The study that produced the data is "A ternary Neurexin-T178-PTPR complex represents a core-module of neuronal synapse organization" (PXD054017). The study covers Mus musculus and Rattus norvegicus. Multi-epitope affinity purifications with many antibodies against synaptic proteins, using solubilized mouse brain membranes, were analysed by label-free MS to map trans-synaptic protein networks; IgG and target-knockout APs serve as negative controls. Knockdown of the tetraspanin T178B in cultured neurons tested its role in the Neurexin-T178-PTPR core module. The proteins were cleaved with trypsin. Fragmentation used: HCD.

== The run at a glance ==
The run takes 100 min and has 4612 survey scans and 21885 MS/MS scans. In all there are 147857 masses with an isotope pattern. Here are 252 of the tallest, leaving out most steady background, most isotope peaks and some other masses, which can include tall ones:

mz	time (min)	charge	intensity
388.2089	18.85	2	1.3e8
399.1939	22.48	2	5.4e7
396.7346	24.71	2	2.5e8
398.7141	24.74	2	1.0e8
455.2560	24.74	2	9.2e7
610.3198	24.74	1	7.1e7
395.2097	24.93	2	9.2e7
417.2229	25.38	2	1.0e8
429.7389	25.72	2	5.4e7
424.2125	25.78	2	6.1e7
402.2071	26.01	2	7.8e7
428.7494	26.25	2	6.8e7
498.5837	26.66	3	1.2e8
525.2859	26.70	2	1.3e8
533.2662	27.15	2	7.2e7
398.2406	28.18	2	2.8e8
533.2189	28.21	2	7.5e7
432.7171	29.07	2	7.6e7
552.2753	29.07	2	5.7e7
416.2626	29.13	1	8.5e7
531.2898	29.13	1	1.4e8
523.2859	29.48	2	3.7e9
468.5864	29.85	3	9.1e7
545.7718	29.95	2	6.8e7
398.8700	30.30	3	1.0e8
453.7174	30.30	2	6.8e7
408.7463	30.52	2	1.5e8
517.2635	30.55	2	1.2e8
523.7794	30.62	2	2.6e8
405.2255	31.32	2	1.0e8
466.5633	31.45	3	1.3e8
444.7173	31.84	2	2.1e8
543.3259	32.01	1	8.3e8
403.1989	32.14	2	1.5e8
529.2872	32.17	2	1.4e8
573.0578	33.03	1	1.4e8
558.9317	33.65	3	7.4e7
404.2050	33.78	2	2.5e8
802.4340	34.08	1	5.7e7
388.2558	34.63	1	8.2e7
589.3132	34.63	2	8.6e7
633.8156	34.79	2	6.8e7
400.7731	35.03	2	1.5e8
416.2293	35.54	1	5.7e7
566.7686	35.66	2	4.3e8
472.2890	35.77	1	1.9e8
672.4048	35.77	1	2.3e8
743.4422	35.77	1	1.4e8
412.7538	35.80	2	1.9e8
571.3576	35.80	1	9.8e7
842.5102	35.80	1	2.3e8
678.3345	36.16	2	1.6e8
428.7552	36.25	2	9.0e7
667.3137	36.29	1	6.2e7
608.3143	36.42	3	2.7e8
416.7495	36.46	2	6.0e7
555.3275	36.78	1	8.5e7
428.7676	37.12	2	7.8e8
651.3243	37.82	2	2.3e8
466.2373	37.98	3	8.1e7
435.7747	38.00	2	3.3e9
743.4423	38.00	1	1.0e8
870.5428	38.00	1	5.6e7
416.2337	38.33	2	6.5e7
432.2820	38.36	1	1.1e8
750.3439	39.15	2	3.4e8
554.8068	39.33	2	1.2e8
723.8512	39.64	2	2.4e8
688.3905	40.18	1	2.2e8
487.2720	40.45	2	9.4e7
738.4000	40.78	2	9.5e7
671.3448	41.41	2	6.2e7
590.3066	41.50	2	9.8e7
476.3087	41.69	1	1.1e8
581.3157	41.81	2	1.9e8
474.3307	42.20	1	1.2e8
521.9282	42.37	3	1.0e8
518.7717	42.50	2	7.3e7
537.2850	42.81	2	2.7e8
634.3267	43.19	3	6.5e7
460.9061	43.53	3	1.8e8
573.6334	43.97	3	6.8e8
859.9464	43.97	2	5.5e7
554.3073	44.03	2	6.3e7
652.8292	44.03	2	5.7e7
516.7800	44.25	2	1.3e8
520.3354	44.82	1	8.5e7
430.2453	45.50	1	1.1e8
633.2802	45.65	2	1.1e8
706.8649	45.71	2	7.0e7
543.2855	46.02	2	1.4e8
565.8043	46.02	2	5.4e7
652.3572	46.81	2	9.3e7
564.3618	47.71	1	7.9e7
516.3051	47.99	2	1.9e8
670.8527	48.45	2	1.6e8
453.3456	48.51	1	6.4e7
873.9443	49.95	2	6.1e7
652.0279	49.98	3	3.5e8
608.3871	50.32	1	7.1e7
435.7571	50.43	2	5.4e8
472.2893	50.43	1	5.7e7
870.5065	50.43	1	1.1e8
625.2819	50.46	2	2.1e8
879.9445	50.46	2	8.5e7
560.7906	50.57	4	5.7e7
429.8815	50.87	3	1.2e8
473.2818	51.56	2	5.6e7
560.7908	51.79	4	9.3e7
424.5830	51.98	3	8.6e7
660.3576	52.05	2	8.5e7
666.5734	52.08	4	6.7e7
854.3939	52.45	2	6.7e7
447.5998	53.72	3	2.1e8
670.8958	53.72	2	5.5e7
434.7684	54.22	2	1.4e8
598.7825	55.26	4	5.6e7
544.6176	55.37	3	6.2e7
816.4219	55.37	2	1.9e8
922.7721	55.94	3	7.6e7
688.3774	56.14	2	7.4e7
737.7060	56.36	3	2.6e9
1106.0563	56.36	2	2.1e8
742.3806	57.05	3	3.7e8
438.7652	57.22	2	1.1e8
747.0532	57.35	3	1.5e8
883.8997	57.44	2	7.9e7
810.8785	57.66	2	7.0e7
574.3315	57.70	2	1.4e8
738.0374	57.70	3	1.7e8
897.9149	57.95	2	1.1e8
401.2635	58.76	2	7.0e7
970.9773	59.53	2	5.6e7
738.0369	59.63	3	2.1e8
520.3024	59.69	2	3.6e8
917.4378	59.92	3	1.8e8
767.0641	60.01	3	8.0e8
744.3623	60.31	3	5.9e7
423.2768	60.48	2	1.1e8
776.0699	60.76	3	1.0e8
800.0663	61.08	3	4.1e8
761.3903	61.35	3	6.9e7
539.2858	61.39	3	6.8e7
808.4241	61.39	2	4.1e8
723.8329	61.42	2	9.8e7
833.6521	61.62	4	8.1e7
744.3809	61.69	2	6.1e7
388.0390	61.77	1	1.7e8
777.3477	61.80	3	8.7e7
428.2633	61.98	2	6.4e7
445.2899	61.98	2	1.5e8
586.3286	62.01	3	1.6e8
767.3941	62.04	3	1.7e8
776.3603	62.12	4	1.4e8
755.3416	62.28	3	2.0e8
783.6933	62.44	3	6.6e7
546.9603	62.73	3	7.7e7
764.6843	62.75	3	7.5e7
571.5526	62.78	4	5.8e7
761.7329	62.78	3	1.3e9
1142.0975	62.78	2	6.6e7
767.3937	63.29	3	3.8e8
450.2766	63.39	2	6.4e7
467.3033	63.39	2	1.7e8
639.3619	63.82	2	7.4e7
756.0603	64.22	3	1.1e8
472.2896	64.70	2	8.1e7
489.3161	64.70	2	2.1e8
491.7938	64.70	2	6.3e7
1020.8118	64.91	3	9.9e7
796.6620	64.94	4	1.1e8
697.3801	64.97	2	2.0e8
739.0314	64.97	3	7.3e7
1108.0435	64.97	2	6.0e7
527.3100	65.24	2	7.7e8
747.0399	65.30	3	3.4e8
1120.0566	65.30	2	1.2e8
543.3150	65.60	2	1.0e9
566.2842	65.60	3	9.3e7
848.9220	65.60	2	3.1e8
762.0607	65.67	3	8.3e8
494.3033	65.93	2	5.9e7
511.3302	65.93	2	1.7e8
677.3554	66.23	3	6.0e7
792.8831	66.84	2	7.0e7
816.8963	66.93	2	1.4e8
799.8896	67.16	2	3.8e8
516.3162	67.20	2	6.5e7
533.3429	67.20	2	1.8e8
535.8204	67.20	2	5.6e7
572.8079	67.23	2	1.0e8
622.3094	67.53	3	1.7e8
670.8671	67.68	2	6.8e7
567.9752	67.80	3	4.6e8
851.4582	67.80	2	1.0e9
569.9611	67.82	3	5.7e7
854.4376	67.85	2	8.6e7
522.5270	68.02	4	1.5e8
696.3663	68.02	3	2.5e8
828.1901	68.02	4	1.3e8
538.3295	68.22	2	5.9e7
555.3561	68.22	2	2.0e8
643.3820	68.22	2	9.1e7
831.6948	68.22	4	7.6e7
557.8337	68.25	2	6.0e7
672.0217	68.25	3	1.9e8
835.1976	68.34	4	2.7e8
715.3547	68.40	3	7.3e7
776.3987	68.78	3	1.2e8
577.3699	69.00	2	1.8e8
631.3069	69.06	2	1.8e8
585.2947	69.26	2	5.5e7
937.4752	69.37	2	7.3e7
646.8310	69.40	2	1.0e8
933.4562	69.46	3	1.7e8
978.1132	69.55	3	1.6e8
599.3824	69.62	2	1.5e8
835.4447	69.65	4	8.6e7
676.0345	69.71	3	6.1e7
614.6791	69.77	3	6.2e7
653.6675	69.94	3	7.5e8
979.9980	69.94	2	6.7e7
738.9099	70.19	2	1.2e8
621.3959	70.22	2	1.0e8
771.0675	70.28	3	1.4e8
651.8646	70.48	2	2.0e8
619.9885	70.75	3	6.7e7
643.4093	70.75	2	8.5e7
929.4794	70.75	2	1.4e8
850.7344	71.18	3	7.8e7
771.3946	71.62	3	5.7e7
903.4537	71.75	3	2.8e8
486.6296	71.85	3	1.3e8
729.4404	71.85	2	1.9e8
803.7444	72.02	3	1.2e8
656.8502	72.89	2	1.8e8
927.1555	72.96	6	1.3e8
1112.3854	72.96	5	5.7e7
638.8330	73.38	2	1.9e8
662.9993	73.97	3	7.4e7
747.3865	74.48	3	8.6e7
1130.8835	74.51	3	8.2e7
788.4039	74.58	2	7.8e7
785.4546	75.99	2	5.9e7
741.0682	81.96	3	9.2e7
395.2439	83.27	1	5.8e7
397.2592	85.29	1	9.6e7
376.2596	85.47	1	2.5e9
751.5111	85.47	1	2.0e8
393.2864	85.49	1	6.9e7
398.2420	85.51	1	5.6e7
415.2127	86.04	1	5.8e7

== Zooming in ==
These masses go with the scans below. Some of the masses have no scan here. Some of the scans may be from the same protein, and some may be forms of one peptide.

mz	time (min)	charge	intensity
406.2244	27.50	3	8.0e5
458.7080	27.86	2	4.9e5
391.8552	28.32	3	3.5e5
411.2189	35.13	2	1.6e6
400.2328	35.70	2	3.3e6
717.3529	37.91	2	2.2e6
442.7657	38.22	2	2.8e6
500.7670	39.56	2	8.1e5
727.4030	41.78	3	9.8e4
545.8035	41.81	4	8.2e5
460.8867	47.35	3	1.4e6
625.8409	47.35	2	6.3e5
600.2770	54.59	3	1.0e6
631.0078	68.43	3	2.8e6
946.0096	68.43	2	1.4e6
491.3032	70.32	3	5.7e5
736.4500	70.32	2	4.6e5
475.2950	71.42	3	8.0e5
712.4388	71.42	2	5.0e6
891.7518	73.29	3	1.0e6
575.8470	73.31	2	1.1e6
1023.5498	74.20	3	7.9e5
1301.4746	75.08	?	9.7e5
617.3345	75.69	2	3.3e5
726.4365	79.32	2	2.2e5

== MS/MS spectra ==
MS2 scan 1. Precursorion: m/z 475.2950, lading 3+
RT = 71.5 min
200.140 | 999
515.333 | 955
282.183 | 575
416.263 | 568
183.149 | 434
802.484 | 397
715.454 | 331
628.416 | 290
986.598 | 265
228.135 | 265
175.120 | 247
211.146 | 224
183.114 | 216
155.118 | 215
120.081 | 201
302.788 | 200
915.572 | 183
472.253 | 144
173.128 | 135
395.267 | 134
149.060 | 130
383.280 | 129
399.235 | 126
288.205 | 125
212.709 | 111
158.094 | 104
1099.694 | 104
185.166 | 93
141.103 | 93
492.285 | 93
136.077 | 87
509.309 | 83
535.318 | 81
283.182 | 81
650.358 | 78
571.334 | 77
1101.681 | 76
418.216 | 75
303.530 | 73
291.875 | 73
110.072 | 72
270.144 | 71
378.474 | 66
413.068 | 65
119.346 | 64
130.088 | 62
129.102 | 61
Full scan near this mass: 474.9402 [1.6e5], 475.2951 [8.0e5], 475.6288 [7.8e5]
Ion assignments: y1 = 175.120; y2 = 288.205; y3 = 416.263; y4 = 515.333; y5 = 628.416; y6 = 715.454; y7 = 802.484; y8 = 915.572; y9 = 986.598; y10 = 1099.694; b2 = 228.135; b5 = 509.309; y1-NH3 = 158.094; y3-NH3 = 399.235; b5-NH3 = 492.285; a2 = 200.140; internal LP-CO = 183.149; internal LP = 211.146; internal PLA = 282.183; internal LPLA = 395.267
Candidates, best first:
1. NLPLALSSLVQLR, very strong
Source protein: Alpha-1,3/1,6-mannosyltransferase ALG2 (Alg2, A6KJG8, Rattus norvegicus)

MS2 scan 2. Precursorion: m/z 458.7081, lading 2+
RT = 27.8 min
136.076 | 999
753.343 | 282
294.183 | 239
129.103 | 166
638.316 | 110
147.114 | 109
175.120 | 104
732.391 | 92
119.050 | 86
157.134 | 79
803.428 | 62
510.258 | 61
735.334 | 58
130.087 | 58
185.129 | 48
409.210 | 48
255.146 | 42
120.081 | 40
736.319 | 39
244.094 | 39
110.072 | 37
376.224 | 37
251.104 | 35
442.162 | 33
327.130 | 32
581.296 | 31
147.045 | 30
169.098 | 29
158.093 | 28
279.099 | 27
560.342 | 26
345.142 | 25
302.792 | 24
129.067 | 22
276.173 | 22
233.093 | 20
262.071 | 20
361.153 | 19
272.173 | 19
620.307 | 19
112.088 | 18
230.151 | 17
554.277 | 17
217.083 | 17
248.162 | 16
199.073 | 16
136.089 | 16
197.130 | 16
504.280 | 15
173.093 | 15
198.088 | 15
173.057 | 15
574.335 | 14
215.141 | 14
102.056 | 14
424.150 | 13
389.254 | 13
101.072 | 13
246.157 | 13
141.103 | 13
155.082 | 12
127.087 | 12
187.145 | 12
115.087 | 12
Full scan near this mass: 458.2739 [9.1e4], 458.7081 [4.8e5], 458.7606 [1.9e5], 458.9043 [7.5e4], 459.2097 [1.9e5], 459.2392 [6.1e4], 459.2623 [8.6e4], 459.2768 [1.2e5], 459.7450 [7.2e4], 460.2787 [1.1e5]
Ion assignments: y1 = 147.114; y4 = 510.258; y5 = 638.316; y6 = 753.343; b2 = 279.099; y1-H2O = 129.103; y1-NH3 = 130.087; y5-H2O = 620.307; y6-H2O = 735.334; y6-NH3 = 736.319; a2 = 251.104; internal DQ = 244.094; imm. Q = 101.072; imm. E = 102.056; imm. Y = 136.076
Candidates, best first:
1. YDQEAYK, moderate
Source protein: Keratin 78 (Krt78, A0A0G2K4H7, Rattus norvegicus) (or a close relative), if the peptide is right

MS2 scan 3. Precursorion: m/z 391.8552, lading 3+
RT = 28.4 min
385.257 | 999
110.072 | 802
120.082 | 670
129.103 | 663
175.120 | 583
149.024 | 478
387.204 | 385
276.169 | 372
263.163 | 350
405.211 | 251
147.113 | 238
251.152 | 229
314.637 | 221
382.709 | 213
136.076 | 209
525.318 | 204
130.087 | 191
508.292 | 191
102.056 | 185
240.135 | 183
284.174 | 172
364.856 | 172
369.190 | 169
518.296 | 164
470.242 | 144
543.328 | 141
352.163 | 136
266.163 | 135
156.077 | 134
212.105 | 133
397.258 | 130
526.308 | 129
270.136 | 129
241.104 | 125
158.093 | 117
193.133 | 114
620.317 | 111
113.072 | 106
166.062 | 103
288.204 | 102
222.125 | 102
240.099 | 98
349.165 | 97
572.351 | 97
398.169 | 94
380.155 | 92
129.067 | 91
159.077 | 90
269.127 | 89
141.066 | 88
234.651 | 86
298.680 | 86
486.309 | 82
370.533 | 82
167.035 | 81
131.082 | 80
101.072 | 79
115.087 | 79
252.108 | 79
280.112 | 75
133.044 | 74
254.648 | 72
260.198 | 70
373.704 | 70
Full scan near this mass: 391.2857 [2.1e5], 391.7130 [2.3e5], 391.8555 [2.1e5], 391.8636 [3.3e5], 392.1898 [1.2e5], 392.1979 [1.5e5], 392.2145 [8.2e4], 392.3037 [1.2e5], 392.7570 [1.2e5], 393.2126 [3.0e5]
Ion assignments: y1 = 175.120; y2 = 276.169; y3 = 405.211; y4 = 518.296; b2 = 212.105; b3 = 349.165; y1-NH3 = 158.093; y3-H2O = 387.204; imm. E = 102.056; imm. H = 110.072; imm. F = 120.082; imm. C(cam) = 133.044
Candidates, best first:
1. PNHC[Carbamidomethyl]FIETR, very strong
Source protein: Alpha-1,3/1,6-mannosyltransferase ALG2 (Alg2, A6KJG8, Rattus norvegicus)

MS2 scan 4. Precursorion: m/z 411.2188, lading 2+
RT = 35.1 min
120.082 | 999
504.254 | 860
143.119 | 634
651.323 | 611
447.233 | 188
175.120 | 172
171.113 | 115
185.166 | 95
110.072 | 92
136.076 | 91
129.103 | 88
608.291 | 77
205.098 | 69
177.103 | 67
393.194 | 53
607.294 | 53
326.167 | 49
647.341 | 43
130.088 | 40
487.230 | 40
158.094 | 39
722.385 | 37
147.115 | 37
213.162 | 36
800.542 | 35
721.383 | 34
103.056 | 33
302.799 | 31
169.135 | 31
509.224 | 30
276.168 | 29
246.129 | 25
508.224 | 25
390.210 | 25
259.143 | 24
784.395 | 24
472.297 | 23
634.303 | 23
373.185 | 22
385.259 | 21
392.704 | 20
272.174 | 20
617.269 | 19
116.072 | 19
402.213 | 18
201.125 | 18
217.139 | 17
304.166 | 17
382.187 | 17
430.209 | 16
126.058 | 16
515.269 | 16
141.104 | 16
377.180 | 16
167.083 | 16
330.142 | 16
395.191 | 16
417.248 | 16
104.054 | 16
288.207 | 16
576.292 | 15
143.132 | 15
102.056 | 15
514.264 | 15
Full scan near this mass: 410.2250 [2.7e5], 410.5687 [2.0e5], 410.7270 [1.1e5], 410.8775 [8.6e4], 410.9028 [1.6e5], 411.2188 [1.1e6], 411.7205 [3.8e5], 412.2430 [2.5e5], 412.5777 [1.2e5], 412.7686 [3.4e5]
Ion assignments: y1 = 175.120; y2 = 276.168; y3 = 390.210; y4 = 447.233; y5 = 504.254; y6 = 651.323; y6^2+ = 326.167; b2 = 171.113; y1-NH3 = 158.094; y2-NH3 = 259.143; y3-NH3 = 373.185; y4-NH3 = 430.209; y5-NH3 = 487.230; y6-NH3 = 634.303; a2 = 143.119; parent-H2O^2+ = 402.213; internal FG-CO = 177.103; internal FG = 205.098; internal GGNT = 330.142; imm. F = 120.082
Candidates, best first:
1. GLFGGNTR, very strong
Source protein: Beta-soluble NSF attachment protein (Napb, P28663, Mus musculus)

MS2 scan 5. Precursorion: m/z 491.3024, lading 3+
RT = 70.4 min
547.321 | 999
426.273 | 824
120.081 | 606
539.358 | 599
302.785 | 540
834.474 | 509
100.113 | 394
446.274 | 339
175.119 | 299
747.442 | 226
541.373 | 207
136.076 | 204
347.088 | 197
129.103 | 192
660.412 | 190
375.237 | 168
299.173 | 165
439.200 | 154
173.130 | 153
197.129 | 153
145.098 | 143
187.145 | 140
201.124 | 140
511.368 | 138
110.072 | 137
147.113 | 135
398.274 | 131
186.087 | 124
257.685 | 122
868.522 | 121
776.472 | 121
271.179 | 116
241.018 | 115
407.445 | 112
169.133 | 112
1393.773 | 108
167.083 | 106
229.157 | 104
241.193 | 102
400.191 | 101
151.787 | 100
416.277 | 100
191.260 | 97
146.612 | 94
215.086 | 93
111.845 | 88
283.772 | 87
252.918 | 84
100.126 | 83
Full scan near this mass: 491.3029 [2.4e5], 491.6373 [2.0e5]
Ion assignments: y1 = 175.119; y3 = 375.237; y4 = 446.274; y5 = 547.321; y6 = 660.412; y7 = 747.442; y8 = 834.474; b4 = 426.273; y2-NH3 = 271.179; internal AQV = 299.173
Candidates, best first:
1. LIAQVLSSITASLR, very strong
Source protein: Tubulin alpha chain (Tubal3, F1LUM5, Rattus norvegicus)

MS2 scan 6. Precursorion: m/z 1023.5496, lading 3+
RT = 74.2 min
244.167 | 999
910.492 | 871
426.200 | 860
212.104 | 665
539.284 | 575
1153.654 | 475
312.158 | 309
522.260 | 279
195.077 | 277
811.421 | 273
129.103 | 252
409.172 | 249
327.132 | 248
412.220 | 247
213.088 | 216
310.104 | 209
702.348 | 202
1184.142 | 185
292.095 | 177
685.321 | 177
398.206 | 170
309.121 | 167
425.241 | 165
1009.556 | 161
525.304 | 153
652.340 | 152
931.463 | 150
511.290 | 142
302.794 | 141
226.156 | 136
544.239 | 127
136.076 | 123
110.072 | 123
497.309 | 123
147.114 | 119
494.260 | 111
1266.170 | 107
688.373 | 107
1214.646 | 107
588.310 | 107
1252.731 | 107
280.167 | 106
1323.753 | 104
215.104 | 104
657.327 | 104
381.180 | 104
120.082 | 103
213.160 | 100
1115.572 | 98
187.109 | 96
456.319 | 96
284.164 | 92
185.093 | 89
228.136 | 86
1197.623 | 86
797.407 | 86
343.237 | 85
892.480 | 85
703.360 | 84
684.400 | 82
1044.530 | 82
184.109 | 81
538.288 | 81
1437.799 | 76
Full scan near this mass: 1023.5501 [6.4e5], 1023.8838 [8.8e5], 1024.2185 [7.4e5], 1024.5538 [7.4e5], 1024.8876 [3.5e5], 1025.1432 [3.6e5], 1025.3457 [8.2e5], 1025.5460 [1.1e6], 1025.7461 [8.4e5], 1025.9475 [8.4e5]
Ion assignments: y1 = 147.114; y2 = 244.167; y3 = 343.237; y4 = 456.319; y10 = 1153.654; y11 = 1252.731; y12 = 1323.753; y22^2+ = 1184.142; b2 = 212.104; b3 = 327.132; b4 = 426.200; b5 = 539.284; b6 = 702.348; y1-H2O = 129.103; y2-H2O = 226.156; b2-NH3 = 195.077; b3-H2O = 309.121; b3-NH3 = 310.104; b4-NH3 = 409.172; b5-NH3 = 522.260; b6-NH3 = 685.321; a2 = 184.109; a4 = 398.206; a5 = 511.290; internal PS = 185.093; internal DV-CO = 187.109; internal PD = 213.088; internal VL = 213.160; internal DV = 215.104; internal LN = 228.136; internal PDV = 312.158; internal PSLN = 412.220; internal PDVL = 425.241; internal PSLNI = 525.304; internal PDVLY = 588.310; imm. F = 120.082; imm. Y = 136.076
Candidates, best first:
1. NPDVLYPSLNIGSFDLAVPEKIDDLVPK, strong
Source protein: Alpha-1,3/1,6-mannosyltransferase ALG2 (Alg2, A6KJG8, Rattus norvegicus)

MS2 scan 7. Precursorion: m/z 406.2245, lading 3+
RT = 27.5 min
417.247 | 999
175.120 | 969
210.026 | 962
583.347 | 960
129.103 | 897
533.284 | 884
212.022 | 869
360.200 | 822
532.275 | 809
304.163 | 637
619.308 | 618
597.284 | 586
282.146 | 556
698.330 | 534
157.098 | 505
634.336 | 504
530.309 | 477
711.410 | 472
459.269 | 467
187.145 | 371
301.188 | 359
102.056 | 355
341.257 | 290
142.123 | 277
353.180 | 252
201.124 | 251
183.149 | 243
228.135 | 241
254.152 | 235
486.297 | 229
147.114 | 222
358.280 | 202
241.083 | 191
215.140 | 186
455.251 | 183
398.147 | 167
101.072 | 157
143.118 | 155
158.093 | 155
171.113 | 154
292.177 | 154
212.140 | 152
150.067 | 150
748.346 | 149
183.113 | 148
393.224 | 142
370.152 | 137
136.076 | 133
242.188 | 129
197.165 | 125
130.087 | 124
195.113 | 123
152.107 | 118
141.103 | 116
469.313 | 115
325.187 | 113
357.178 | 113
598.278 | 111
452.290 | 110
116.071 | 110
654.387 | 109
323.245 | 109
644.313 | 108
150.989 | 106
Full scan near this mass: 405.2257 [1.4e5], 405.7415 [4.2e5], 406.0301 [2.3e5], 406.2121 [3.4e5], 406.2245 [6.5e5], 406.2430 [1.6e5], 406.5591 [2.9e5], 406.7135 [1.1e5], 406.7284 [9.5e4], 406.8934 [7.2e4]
Ion assignments: y1 = 175.120; y2 = 304.163; y3 = 417.247; y4 = 532.275; y5 = 619.308; y6 = 748.346; b2 = 242.188; b3 = 341.257; b4 = 469.313; y1-NH3 = 158.093; b3-H2O = 323.245; b4-NH3 = 452.290; internal VQE = 357.178; imm. Q = 101.072; imm. E = 102.056
Candidates, best first:
1. KIVQESDLER, very strong
Source protein: Alpha-1,3/1,6-mannosyltransferase ALG2 (Alg2, A6KJG8, Rattus norvegicus)
Apparently also in the isolation window: VGAPPLEK (2+), giving y1 = 147.114; b2 = 157.098; b3 = 228.135; b4 = 325.187; y4 = 486.297; y5 = 583.347; y6 = 654.387; y7 = 711.410

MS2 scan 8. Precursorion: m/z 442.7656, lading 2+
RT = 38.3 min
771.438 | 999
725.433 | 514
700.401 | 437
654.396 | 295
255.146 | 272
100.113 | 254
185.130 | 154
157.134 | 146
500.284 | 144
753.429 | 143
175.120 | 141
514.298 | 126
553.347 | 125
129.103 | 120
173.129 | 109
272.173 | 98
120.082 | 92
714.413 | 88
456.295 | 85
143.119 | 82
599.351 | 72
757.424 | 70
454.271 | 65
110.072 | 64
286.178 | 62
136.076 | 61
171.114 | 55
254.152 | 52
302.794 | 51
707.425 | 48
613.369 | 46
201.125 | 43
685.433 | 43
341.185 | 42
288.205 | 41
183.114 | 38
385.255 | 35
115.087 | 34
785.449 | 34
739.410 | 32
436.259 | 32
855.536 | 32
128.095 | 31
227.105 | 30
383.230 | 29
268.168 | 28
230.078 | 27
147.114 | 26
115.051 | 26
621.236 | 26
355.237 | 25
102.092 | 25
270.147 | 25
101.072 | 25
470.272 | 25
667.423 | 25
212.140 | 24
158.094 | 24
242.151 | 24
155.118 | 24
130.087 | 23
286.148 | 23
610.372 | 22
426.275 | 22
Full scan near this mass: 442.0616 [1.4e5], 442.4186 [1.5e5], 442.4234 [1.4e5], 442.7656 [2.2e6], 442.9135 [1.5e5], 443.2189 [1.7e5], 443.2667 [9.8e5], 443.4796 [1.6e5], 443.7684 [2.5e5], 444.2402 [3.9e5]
Ion assignments: y1 = 175.120; y2 = 288.205; y3 = 385.255; y4 = 500.284; y5 = 599.351; y6 = 700.401; b2 = 185.130; b3 = 286.178; y1-NH3 = 158.094; b3-H2O = 268.168; a2 = 157.134
Candidates, best first:
1. AITVDPIR, strong
Source protein: Nidogen-2 (Nid2, O88322, Mus musculus)

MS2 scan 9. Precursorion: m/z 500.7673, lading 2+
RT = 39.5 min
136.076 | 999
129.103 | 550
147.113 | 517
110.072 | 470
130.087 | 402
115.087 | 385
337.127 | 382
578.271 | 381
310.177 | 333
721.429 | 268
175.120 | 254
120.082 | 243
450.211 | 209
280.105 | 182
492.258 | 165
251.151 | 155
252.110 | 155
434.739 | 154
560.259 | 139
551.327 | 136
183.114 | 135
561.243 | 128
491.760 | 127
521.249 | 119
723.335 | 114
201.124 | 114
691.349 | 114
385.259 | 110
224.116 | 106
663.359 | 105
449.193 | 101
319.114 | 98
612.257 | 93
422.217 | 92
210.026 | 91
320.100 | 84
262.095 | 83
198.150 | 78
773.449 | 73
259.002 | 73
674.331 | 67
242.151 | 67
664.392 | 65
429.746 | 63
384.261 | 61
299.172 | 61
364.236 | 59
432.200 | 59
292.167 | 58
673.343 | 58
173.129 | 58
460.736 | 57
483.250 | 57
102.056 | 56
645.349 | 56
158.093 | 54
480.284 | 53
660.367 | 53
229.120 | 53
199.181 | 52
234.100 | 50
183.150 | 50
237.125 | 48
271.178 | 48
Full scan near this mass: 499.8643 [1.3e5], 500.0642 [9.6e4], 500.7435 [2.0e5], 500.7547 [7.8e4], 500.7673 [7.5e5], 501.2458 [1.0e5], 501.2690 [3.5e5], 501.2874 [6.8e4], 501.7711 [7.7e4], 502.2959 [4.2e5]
Ion assignments: y1 = 147.113; y2 = 310.177; y4 = 480.284; y7 = 721.429; y8^2+ = 429.746; b2 = 280.105; b3 = 337.127; b4 = 450.211; b5 = 521.249; b6 = 578.271; b7 = 691.349; y1-H2O = 129.103; y1-NH3 = 130.087; y2-H2O = 292.167; b2-H2O = 262.095; b3-H2O = 319.114; b3-NH3 = 320.100; b4-H2O = 432.200; b6-H2O = 560.259; b6-NH3 = 561.243; b7-H2O = 673.343; b7-NH3 = 674.331; a2 = 252.110; a4 = 422.217; a7 = 663.359; parent-H2O^2+ = 491.760; parent-NH3^2+ = 492.258; internal GIA = 242.151; internal GIAG = 299.172; imm. H = 110.072; imm. Y = 136.076
Candidates, best first:
1. [Formyl]-NHGIAGLYK, strong
Source protein: Mitochondrial glutamate carrier 1 (Slc25a22, Q9D6M3, Mus musculus)

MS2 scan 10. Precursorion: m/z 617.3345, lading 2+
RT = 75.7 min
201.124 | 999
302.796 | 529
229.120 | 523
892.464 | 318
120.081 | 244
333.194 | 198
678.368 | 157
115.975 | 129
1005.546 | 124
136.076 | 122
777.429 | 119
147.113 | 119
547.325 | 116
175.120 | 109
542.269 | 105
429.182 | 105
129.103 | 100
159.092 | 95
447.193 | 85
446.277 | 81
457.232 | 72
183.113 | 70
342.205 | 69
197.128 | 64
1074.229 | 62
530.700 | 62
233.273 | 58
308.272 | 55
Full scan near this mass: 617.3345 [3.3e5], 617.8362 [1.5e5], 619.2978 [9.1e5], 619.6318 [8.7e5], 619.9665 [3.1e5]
Ion assignments: y1 = 147.113; y2 = 333.194; y3 = 446.277; y4 = 547.325; y5 = 678.368; y6 = 777.429; y7 = 892.464; y8 = 1005.546; b2 = 229.120; b3 = 342.205; b4 = 457.232; y1-H2O = 129.103; a2 = 201.124; internal DVMT = 447.193; imm. W = 159.092
Candidates, best first:
1. DLIDVMTLWK, very strong
Source protein: F-box only protein 6 (Fbxo6, Q923V4, Rattus norvegicus)

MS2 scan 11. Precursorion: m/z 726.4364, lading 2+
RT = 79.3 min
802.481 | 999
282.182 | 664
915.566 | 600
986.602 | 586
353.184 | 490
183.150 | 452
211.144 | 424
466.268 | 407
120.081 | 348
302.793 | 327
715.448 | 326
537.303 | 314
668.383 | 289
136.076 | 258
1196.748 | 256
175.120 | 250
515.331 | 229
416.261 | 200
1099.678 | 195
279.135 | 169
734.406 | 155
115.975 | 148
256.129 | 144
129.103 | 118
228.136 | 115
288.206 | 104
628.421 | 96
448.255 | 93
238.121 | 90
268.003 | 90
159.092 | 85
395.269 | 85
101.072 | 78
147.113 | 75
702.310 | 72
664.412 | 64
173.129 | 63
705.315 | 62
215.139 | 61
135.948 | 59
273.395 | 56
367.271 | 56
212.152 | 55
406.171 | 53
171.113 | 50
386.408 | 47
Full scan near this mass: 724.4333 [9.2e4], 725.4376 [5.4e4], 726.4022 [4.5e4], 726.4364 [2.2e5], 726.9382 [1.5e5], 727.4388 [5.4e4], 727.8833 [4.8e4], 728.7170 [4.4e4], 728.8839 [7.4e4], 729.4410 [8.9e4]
Relative to scan 1, this peptide measures about 28.00 Da heavier. Shared peaks include scan 1's y3, y4, y5, y6, y7, y8, y9 and y10. Moved by the same mass: that scan's b2 to 256.129, b5 to 537.303.
Ion assignments: y1 = 175.120; y2 = 288.206; y3 = 416.261; y4 = 515.331; y5 = 628.421; y6 = 715.448; y7 = 802.481; y8 = 915.566; y9 = 986.602; y10 = 1099.678; y11 = 1196.748; b2 = 256.129; b3 = 353.184; b4 = 466.268; b5 = 537.303; b2-H2O = 238.121; b4-H2O = 448.255; a2 = 228.136; internal LP-CO = 183.150; internal LP = 211.144; internal PLA = 282.182; internal LPLA = 395.269; imm. Q = 101.072
Candidates, best first:
1. [Formyl]-NLPLALSSLVQLR, strong
Source protein: Alpha-1,3/1,6-mannosyltransferase ALG2 (Alg2, A6KJG8, Rattus norvegicus)

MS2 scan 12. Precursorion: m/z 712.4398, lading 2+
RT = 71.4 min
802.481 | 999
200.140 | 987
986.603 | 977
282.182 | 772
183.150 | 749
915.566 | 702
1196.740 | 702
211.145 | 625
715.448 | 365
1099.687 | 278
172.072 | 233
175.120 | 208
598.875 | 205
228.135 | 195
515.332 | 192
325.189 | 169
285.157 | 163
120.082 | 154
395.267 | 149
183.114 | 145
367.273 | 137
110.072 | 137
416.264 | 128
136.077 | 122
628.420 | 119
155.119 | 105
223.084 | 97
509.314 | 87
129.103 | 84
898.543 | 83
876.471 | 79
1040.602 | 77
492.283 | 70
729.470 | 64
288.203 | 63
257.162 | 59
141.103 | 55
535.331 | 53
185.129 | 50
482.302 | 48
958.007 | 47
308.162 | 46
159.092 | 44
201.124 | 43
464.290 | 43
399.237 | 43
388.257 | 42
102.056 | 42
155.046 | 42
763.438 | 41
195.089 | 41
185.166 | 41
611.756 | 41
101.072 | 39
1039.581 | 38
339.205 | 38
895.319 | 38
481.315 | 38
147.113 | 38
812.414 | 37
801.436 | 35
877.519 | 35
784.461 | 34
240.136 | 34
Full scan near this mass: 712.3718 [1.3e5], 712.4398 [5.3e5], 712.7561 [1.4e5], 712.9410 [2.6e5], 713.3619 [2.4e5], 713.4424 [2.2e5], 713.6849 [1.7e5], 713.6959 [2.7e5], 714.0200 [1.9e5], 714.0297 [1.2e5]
The same neutral mass as scan 1, at another charge and at about the same time. Shared peaks include scan 1's y3, y4, y5, y6, y7, y8, y9 and y10.
Ion assignments: y1 = 175.120; y2 = 288.203; y3 = 416.264; y4 = 515.332; y5 = 628.420; y6 = 715.448; y7 = 802.481; y8 = 915.566; y9 = 986.603; y10 = 1099.687; y11 = 1196.740; y11^2+ = 598.875; b2 = 228.135; b3 = 325.189; b5 = 509.314; y3-NH3 = 399.237; y8-NH3 = 898.543; b3-NH3 = 308.162; b5-NH3 = 492.283; a2 = 200.140; a5 = 481.315; internal LS-H2O = 183.114; internal LP-CO = 183.150; internal LA = 185.129; internal LS = 201.124; internal LP = 211.145; internal PLA = 282.182; internal LPLA = 395.267; internal PLALS = 482.302; imm. Q = 101.072
Candidates, best first:
1. NLPLALSSLVQLR, very strong
Source protein: Alpha-1,3/1,6-mannosyltransferase ALG2 (Alg2, A6KJG8, Rattus norvegicus)

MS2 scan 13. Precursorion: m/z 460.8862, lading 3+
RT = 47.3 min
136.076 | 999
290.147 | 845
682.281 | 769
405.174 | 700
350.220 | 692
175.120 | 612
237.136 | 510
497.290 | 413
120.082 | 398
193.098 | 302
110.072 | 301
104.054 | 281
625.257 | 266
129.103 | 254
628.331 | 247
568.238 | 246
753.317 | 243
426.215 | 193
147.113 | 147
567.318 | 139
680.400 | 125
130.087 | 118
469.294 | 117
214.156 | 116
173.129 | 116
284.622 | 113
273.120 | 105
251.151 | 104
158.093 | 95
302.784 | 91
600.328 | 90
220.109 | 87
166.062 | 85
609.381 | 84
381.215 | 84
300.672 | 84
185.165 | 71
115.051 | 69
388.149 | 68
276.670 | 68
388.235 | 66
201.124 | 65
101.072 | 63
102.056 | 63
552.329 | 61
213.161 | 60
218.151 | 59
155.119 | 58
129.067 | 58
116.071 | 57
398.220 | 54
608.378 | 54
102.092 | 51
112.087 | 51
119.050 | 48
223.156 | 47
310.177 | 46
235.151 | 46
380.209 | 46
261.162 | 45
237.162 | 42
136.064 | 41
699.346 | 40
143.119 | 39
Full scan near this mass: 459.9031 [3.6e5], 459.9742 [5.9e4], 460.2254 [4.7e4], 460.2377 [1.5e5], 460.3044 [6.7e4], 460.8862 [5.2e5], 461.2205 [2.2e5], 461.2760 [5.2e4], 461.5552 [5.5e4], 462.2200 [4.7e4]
Ion assignments: y1 = 175.120; y2 = 290.147; y3 = 405.174; y4 = 568.238; y4^2+ = 284.622; y5 = 625.257; y6 = 682.281; y7 = 753.317; b2 = 237.136; b3 = 350.220; b4 = 497.290; b5 = 628.331; y1-NH3 = 158.093; y2-NH3 = 273.120; y3-NH3 = 388.149; a4 = 469.294; internal AG-CO = 101.072; internal GG = 115.051; internal AG = 129.067; internal HL-CO = 223.156; internal HL = 251.151; internal LF = 261.162; internal HLF = 398.220; imm. M = 104.054; imm. H = 110.072; imm. R-NH3 = 112.087; imm. F = 120.082; imm. Y = 136.076
Candidates, best first:
1. VHLFMAGGYDDR, very strong
Source protein: Alpha-1,3/1,6-mannosyltransferase ALG2 (Alg2, A6KJG8, Rattus norvegicus)

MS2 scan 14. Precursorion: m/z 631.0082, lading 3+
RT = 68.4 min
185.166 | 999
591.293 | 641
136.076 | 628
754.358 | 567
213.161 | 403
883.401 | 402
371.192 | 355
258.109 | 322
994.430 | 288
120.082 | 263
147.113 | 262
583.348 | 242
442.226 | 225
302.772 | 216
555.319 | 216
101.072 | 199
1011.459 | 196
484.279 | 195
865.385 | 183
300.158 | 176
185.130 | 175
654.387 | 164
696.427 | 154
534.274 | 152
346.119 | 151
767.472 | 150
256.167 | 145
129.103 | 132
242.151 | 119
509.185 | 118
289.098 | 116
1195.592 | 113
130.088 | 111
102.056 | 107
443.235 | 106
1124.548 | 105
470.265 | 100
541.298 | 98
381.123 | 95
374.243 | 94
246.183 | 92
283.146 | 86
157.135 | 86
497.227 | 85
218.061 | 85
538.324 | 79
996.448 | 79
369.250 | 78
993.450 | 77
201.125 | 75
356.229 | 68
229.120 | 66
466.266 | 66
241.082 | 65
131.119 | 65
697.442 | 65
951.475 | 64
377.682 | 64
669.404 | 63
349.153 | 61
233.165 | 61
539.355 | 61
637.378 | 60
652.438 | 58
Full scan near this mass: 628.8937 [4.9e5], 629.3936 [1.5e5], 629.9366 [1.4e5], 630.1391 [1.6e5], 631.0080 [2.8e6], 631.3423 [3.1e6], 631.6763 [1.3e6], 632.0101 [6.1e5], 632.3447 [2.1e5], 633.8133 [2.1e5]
Ion assignments: y1 = 147.113; y2 = 246.183; y3 = 374.243; y4 = 534.274; y5 = 591.293; y6 = 754.358; y6^2+ = 377.682; y7 = 883.401; y8 = 1011.459; y9 = 1124.548; y10 = 1195.592; b2 = 213.161; b6 = 583.348; b7 = 696.427; b8 = 767.472; y1-H2O = 129.103; y1-NH3 = 130.088; y3-H2O = 356.229; y7-H2O = 865.385; y8-H2O = 993.450; y8-NH3 = 994.430; y8-H2O^2+ = 497.227; a2 = 185.166; internal AL-CO = 157.135; internal AL = 185.130; internal LD-CO = 201.125; internal GC[Carbamidomethyl] = 218.061; internal LD = 229.120; internal LQ = 242.151; internal AAL = 256.167; internal QE = 258.109; internal C[Carbamidomethyl]Q = 289.098; internal LDA = 300.158; internal GC[Carbamidomethyl]Q = 346.119; internal ALAL = 369.250; internal LQE = 371.192; internal YGC[Carbamidomethyl] = 381.123; internal YGC[Carbamidomethyl]Q = 509.185; imm. Q = 101.072; imm. E = 102.056; imm. Y = 136.076
Candidates, best first:
1. LVLDAALALQEYGC[Carbamidomethyl]QVK, very strong
Source protein: Alpha-1,3/1,6-mannosyltransferase ALG2 (Alg2, A6KJG8, Rattus norvegicus)

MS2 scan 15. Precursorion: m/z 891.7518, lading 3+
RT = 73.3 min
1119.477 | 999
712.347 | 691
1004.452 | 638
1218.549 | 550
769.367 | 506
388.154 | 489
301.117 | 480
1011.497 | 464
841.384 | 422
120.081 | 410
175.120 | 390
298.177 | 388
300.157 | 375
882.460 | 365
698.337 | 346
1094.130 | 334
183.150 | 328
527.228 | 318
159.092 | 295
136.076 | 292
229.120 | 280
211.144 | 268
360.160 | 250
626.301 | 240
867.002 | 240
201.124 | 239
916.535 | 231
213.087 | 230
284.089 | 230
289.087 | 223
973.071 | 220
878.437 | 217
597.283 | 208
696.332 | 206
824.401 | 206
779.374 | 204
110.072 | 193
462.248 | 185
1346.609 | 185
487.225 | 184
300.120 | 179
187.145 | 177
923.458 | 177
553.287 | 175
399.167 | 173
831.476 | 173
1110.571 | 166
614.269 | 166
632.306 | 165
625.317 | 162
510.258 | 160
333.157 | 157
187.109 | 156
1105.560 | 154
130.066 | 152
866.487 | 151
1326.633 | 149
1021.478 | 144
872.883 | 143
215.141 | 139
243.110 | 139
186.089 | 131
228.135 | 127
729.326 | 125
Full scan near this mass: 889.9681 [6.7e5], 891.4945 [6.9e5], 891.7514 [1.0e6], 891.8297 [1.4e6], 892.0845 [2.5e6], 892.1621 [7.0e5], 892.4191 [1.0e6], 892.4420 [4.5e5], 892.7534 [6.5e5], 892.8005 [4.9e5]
Ion assignments: y1 = 175.120; y3 = 462.248; y4 = 625.317; y5 = 712.347; y6 = 841.384; y7 = 1004.452; y8 = 1119.477; y9 = 1218.549; y10 = 1346.609; y13^2+ = 872.883; y16^2+ = 1021.478; b2 = 186.089; b3 = 301.117; b6 = 632.306; b3-NH3 = 284.089; internal PLS = 298.177; internal SPD = 300.120; internal DLA = 300.157; internal PDW = 399.167; internal PLSPD = 510.258; internal PDWQ = 527.228; internal PDWQV = 626.301; imm. F = 120.081; imm. Y = 136.076; imm. W = 159.092
Candidates, best first:
1. GQDLAFPLSPDWQVDYESYTWR, very strong
Source protein: Elongation factor 1-gamma (Eef1g, Q68FR6, Rattus norvegicus)
Apparently also in the isolation window: GTETHGLVQVTLLDTVELATYC[Carbamidomethyl]VR (3+), giving y4 = 597.283; b7 = 696.332; y5 = 698.337; y6 = 769.367; y7 = 882.460; b9 = 923.458; y8 = 1011.497; y9 = 1110.571

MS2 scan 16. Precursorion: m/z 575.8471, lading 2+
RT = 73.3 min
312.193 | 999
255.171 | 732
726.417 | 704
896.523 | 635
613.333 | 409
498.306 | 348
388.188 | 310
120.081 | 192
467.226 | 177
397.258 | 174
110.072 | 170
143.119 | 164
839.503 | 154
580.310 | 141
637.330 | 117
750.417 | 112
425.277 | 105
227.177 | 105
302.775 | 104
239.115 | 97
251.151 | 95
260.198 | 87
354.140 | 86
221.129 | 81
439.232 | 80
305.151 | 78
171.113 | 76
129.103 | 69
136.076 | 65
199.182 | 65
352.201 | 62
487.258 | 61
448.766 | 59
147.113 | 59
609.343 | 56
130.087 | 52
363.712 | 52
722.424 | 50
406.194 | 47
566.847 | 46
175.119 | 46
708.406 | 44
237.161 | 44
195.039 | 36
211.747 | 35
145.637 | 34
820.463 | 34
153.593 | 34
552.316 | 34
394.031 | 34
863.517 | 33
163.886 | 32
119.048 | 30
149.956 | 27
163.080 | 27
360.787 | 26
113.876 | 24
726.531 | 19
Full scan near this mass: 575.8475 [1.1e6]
Ion assignments: y1 = 147.113; y2 = 260.198; y3 = 397.258; y4 = 498.306; y5 = 613.333; y6 = 726.417; y6^2+ = 363.712; y7 = 839.503; y8 = 896.523; y8^2+ = 448.766; b2 = 255.171; b3 = 312.193; b4 = 425.277; y1-H2O = 129.103; y1-NH3 = 130.087; y6-H2O = 708.406; b2-H2O = 237.161; a2 = 227.177; parent-H2O^2+ = 566.847; internal LG-CO = 143.119; internal LG = 171.113; internal TH = 239.115; internal HL = 251.151; internal THL = 352.201; internal DTH = 354.140; internal LDTH = 467.226; imm. H = 110.072
Candidates, best first:
1. [Formyl]-ILGLLDTHLK, strong
Source protein: Elongation factor 1-gamma (Eef1g, Q68FR6, Rattus norvegicus)

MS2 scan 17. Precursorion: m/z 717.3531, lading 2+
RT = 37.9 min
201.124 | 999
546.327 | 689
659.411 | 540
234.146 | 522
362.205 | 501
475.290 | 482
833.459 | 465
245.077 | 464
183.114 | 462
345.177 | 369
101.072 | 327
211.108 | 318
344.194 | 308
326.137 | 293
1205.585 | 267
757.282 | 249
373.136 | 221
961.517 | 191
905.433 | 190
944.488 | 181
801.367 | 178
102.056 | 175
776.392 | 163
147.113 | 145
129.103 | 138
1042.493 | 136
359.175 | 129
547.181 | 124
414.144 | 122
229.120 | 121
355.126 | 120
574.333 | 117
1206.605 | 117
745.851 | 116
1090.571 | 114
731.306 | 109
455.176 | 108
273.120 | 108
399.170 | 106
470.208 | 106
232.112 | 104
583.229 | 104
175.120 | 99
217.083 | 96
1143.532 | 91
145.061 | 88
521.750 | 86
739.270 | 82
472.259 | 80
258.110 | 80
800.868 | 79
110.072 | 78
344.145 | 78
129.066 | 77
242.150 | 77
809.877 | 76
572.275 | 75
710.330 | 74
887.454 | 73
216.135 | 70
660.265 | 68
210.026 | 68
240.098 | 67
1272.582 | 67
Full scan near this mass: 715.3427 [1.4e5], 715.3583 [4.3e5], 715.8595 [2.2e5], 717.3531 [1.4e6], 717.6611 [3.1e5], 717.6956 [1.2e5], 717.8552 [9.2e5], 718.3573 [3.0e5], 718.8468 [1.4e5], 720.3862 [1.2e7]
Ion assignments: y1 = 147.113; y7 = 833.459; y8 = 961.517; y9 = 1090.571; y10 = 1205.585; b2 = 229.120; b3 = 344.145; y1-H2O = 129.103; y8-NH3 = 944.488; b2-H2O = 211.108; b3-H2O = 326.137; b4-H2O = 455.176; a1 = 102.056; a2 = 201.124; internal DEQ-H2O = 355.126; internal DEQ = 373.136; imm. Q = 101.072
Candidates, best first:
1. EVDEQM[Oxidation]LAIQNK, strong
Source protein: Tubulin beta-6 chain (Tubb6, Q922F4, Mus musculus)
Apparently also in the isolation window: SGQC[Carbamidomethyl]VQAFETHESDVNSVR (3+), giving b2 = 145.061; y1 = 175.120; b3 = 273.120; y5 = 574.333; y7 = 776.392; y8 = 905.433; y9 = 1042.493; y11 = 1272.582

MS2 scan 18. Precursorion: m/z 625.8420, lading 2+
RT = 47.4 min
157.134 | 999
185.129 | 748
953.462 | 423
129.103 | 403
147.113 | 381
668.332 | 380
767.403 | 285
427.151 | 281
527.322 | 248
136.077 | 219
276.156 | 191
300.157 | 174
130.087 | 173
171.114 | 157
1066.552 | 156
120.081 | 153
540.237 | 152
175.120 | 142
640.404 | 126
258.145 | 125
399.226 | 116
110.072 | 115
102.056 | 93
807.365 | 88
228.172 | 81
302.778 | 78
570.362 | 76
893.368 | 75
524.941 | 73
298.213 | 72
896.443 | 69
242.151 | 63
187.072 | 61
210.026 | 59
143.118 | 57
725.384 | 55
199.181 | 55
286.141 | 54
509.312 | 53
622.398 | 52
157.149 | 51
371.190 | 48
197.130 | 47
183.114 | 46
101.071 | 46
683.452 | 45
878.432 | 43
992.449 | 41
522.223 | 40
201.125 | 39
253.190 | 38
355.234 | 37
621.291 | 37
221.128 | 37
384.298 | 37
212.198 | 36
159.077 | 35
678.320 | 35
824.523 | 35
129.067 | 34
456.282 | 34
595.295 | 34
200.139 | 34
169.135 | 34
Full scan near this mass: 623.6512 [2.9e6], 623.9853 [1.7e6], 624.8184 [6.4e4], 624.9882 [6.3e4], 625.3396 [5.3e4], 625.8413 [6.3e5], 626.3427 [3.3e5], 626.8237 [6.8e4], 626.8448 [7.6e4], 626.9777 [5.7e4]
Ion assignments: y1 = 147.113; y2 = 276.156; y3 = 427.151; y4 = 540.237; y5 = 668.332; y6 = 767.403; y7 = 896.443; y8 = 953.462; y9 = 1066.552; b2 = 185.129; b3 = 298.213; b4 = 355.234; b8 = 824.523; y1-H2O = 129.103; y1-NH3 = 130.087; y2-H2O = 258.145; y4-H2O = 522.223; y7-H2O = 878.432; a2 = 157.134; internal LG-CO = 143.118; internal GE-CO = 159.077; internal LG = 171.114; internal GE = 187.072; internal VK = 228.172; internal GEV = 286.141; internal LGE = 300.157; internal LGEV = 399.226; imm. E = 102.056
Candidates, best first:
1. AILGEVKLC[Trioxidation]EK, strong
Source protein: Elongation factor 1-gamma (Eef1g, Q68FR6, Rattus norvegicus)

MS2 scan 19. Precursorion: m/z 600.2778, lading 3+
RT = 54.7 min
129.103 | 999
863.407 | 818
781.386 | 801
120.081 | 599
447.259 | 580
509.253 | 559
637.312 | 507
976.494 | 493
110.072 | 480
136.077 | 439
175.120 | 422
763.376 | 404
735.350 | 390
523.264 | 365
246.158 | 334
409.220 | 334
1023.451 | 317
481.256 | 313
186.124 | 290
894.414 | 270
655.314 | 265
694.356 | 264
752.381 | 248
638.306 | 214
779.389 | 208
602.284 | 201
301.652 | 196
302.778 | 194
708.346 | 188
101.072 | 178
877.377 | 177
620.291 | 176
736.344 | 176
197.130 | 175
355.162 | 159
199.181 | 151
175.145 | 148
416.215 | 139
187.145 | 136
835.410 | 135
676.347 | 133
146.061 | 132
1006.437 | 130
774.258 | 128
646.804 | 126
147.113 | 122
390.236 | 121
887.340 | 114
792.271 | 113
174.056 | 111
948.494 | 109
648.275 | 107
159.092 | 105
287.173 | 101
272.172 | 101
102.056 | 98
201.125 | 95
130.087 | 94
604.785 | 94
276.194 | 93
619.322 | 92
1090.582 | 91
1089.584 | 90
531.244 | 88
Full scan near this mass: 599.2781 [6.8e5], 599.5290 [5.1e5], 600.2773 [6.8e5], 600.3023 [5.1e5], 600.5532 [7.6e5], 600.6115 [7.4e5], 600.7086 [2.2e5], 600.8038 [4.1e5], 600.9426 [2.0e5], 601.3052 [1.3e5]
Ion assignments: no assignments
Candidates, best first: not identified

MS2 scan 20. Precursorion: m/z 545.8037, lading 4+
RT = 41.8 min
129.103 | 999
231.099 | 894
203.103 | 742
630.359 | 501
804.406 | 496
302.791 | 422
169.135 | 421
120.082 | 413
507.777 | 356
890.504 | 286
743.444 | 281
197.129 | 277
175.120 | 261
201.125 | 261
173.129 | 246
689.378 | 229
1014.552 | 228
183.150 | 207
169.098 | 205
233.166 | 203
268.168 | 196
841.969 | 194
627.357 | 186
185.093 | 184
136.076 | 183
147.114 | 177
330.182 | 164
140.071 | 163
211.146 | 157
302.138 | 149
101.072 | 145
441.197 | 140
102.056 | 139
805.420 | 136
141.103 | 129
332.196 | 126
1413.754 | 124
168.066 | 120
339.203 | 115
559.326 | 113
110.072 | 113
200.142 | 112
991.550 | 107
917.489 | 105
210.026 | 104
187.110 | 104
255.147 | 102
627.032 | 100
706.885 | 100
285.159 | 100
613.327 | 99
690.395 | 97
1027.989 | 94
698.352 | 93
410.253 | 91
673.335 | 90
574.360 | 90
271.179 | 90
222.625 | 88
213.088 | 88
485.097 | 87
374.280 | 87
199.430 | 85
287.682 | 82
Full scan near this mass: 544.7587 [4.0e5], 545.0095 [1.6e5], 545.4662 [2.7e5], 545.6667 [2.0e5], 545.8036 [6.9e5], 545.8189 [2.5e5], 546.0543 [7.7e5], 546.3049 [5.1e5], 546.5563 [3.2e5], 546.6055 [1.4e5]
Ion assignments: y1 = 147.114; y3 = 374.280; y5 = 574.360; y5^2+ = 287.682; y6 = 689.378; y7 = 804.406; y8 = 917.489; y9 = 1014.552; y9^2+ = 507.777; y13^2+ = 706.885; y16^2+ = 841.969; y18^3+ = 627.032; b2 = 231.099; b3 = 302.138; y1-H2O = 129.103; b2-H2O = 213.088; a2 = 203.103; internal APV = 268.168; internal AAK = 271.179; internal APVA = 339.203; internal PLDD = 441.197; imm. E = 102.056
Candidates, best first:
1. TEAPVAAKPLTSPLDDAEVKK, very strong
Source protein: Vesicle-associated membrane protein-associated protein B (Vapb, Q9Z269, Rattus norvegicus)

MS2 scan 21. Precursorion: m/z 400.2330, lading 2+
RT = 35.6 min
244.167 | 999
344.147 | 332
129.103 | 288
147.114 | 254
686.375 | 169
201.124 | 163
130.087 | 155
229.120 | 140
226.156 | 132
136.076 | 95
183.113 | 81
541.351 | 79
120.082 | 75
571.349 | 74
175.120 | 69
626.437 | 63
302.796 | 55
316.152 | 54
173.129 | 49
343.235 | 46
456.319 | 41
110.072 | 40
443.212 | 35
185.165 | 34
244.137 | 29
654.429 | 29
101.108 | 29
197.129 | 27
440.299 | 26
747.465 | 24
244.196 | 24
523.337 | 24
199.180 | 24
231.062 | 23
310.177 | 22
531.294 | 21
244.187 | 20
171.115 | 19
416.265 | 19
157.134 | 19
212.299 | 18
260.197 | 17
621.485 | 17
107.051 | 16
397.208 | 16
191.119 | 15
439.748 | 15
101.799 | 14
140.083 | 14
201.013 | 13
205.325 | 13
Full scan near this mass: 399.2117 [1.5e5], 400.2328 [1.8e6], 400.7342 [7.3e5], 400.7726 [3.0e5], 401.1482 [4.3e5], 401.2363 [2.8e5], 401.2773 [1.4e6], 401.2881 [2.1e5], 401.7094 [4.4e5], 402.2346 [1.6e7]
Compared with scan 6, this peptide measures about 2269.18 Da lighter. Recurring here: that scan's y1, y2, y3 and y4.
Ion assignments: y1 = 147.114; y2 = 244.167; y3 = 343.235; y4 = 456.319; y5 = 571.349; y6 = 686.375; b2 = 229.120; b3 = 344.147; y1-H2O = 129.103; y1-NH3 = 130.087; y2-H2O = 226.156; a2 = 201.124; a3 = 316.152; internal VP = 197.129; internal DD = 231.062; imm. K = 101.108
Candidates, best first:
1. IDDLVPK, very strong
Source protein: Alpha-1,3/1,6-mannosyltransferase ALG2 (Alg2, A6KJG8, Rattus norvegicus)

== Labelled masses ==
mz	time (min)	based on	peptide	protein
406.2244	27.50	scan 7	KIVQESDLER	Alg2
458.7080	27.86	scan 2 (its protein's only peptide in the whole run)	YDQEAYK (uncertain)	Krt78 (or a close relative), if the peptide is right (rests on one peptide)
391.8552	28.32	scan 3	PNHC[Carbamidomethyl]FIETR	Alg2
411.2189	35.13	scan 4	GLFGGNTR	Napb
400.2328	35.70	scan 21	IDDLVPK	Alg2
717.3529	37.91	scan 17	EVDEQM[Oxidation]LAIQNK	Tubb6
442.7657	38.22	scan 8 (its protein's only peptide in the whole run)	AITVDPIR	Nid2 (rests on one peptide)
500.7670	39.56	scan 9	[Formyl]-NHGIAGLYK	Slc25a22
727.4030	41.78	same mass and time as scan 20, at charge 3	TEAPVAAKPLTSPLDDAEVKK	Vapb
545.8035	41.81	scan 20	TEAPVAAKPLTSPLDDAEVKK	Vapb
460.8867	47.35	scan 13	VHLFMAGGYDDR	Alg2
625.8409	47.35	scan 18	AILGEVKLC[Trioxidation]EK	Eef1g
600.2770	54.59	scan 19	no label	-
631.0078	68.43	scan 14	LVLDAALALQEYGC[Carbamidomethyl]QVK	Alg2
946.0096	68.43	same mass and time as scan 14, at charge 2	LVLDAALALQEYGC[Carbamidomethyl]QVK	Alg2
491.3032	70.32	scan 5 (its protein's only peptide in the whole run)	LIAQVLSSITASLR	Tubal3 (rests on one peptide)
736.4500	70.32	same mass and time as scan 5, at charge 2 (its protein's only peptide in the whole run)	LIAQVLSSITASLR	Tubal3 (rests on one peptide)
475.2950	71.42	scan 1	NLPLALSSLVQLR	Alg2
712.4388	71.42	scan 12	NLPLALSSLVQLR	Alg2
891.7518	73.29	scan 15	GQDLAFPLSPDWQVDYESYTWR	Eef1g
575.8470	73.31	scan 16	[Formyl]-ILGLLDTHLK	Eef1g
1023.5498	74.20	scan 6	NPDVLYPSLNIGSFDLAVPEKIDDLVPK	Alg2
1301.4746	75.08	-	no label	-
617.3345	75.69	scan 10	DLIDVMTLWK	Fbxo6
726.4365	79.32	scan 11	[Formyl]-NLPLALSSLVQLR	Alg2

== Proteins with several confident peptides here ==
- Scans 1, 3, 6, 7, 11, 12, 13, 14 and 21: 7 peptides of Alpha-1,3/1,6-mannosyltransferase ALG2 (Alg2, A6KJG8, Rattus norvegicus). These scans cover residues 32-48, 56-64, 195-222, 239-251, 262-273 and 286-295 of its 415 residues.
- Scans 15, 16 and 18: 3 peptides of Elongation factor 1-gamma (Eef1g, Q68FR6, Rattus norvegicus). These scans cover residues 138-147, 202-212 and 379-400 of its 437 residues.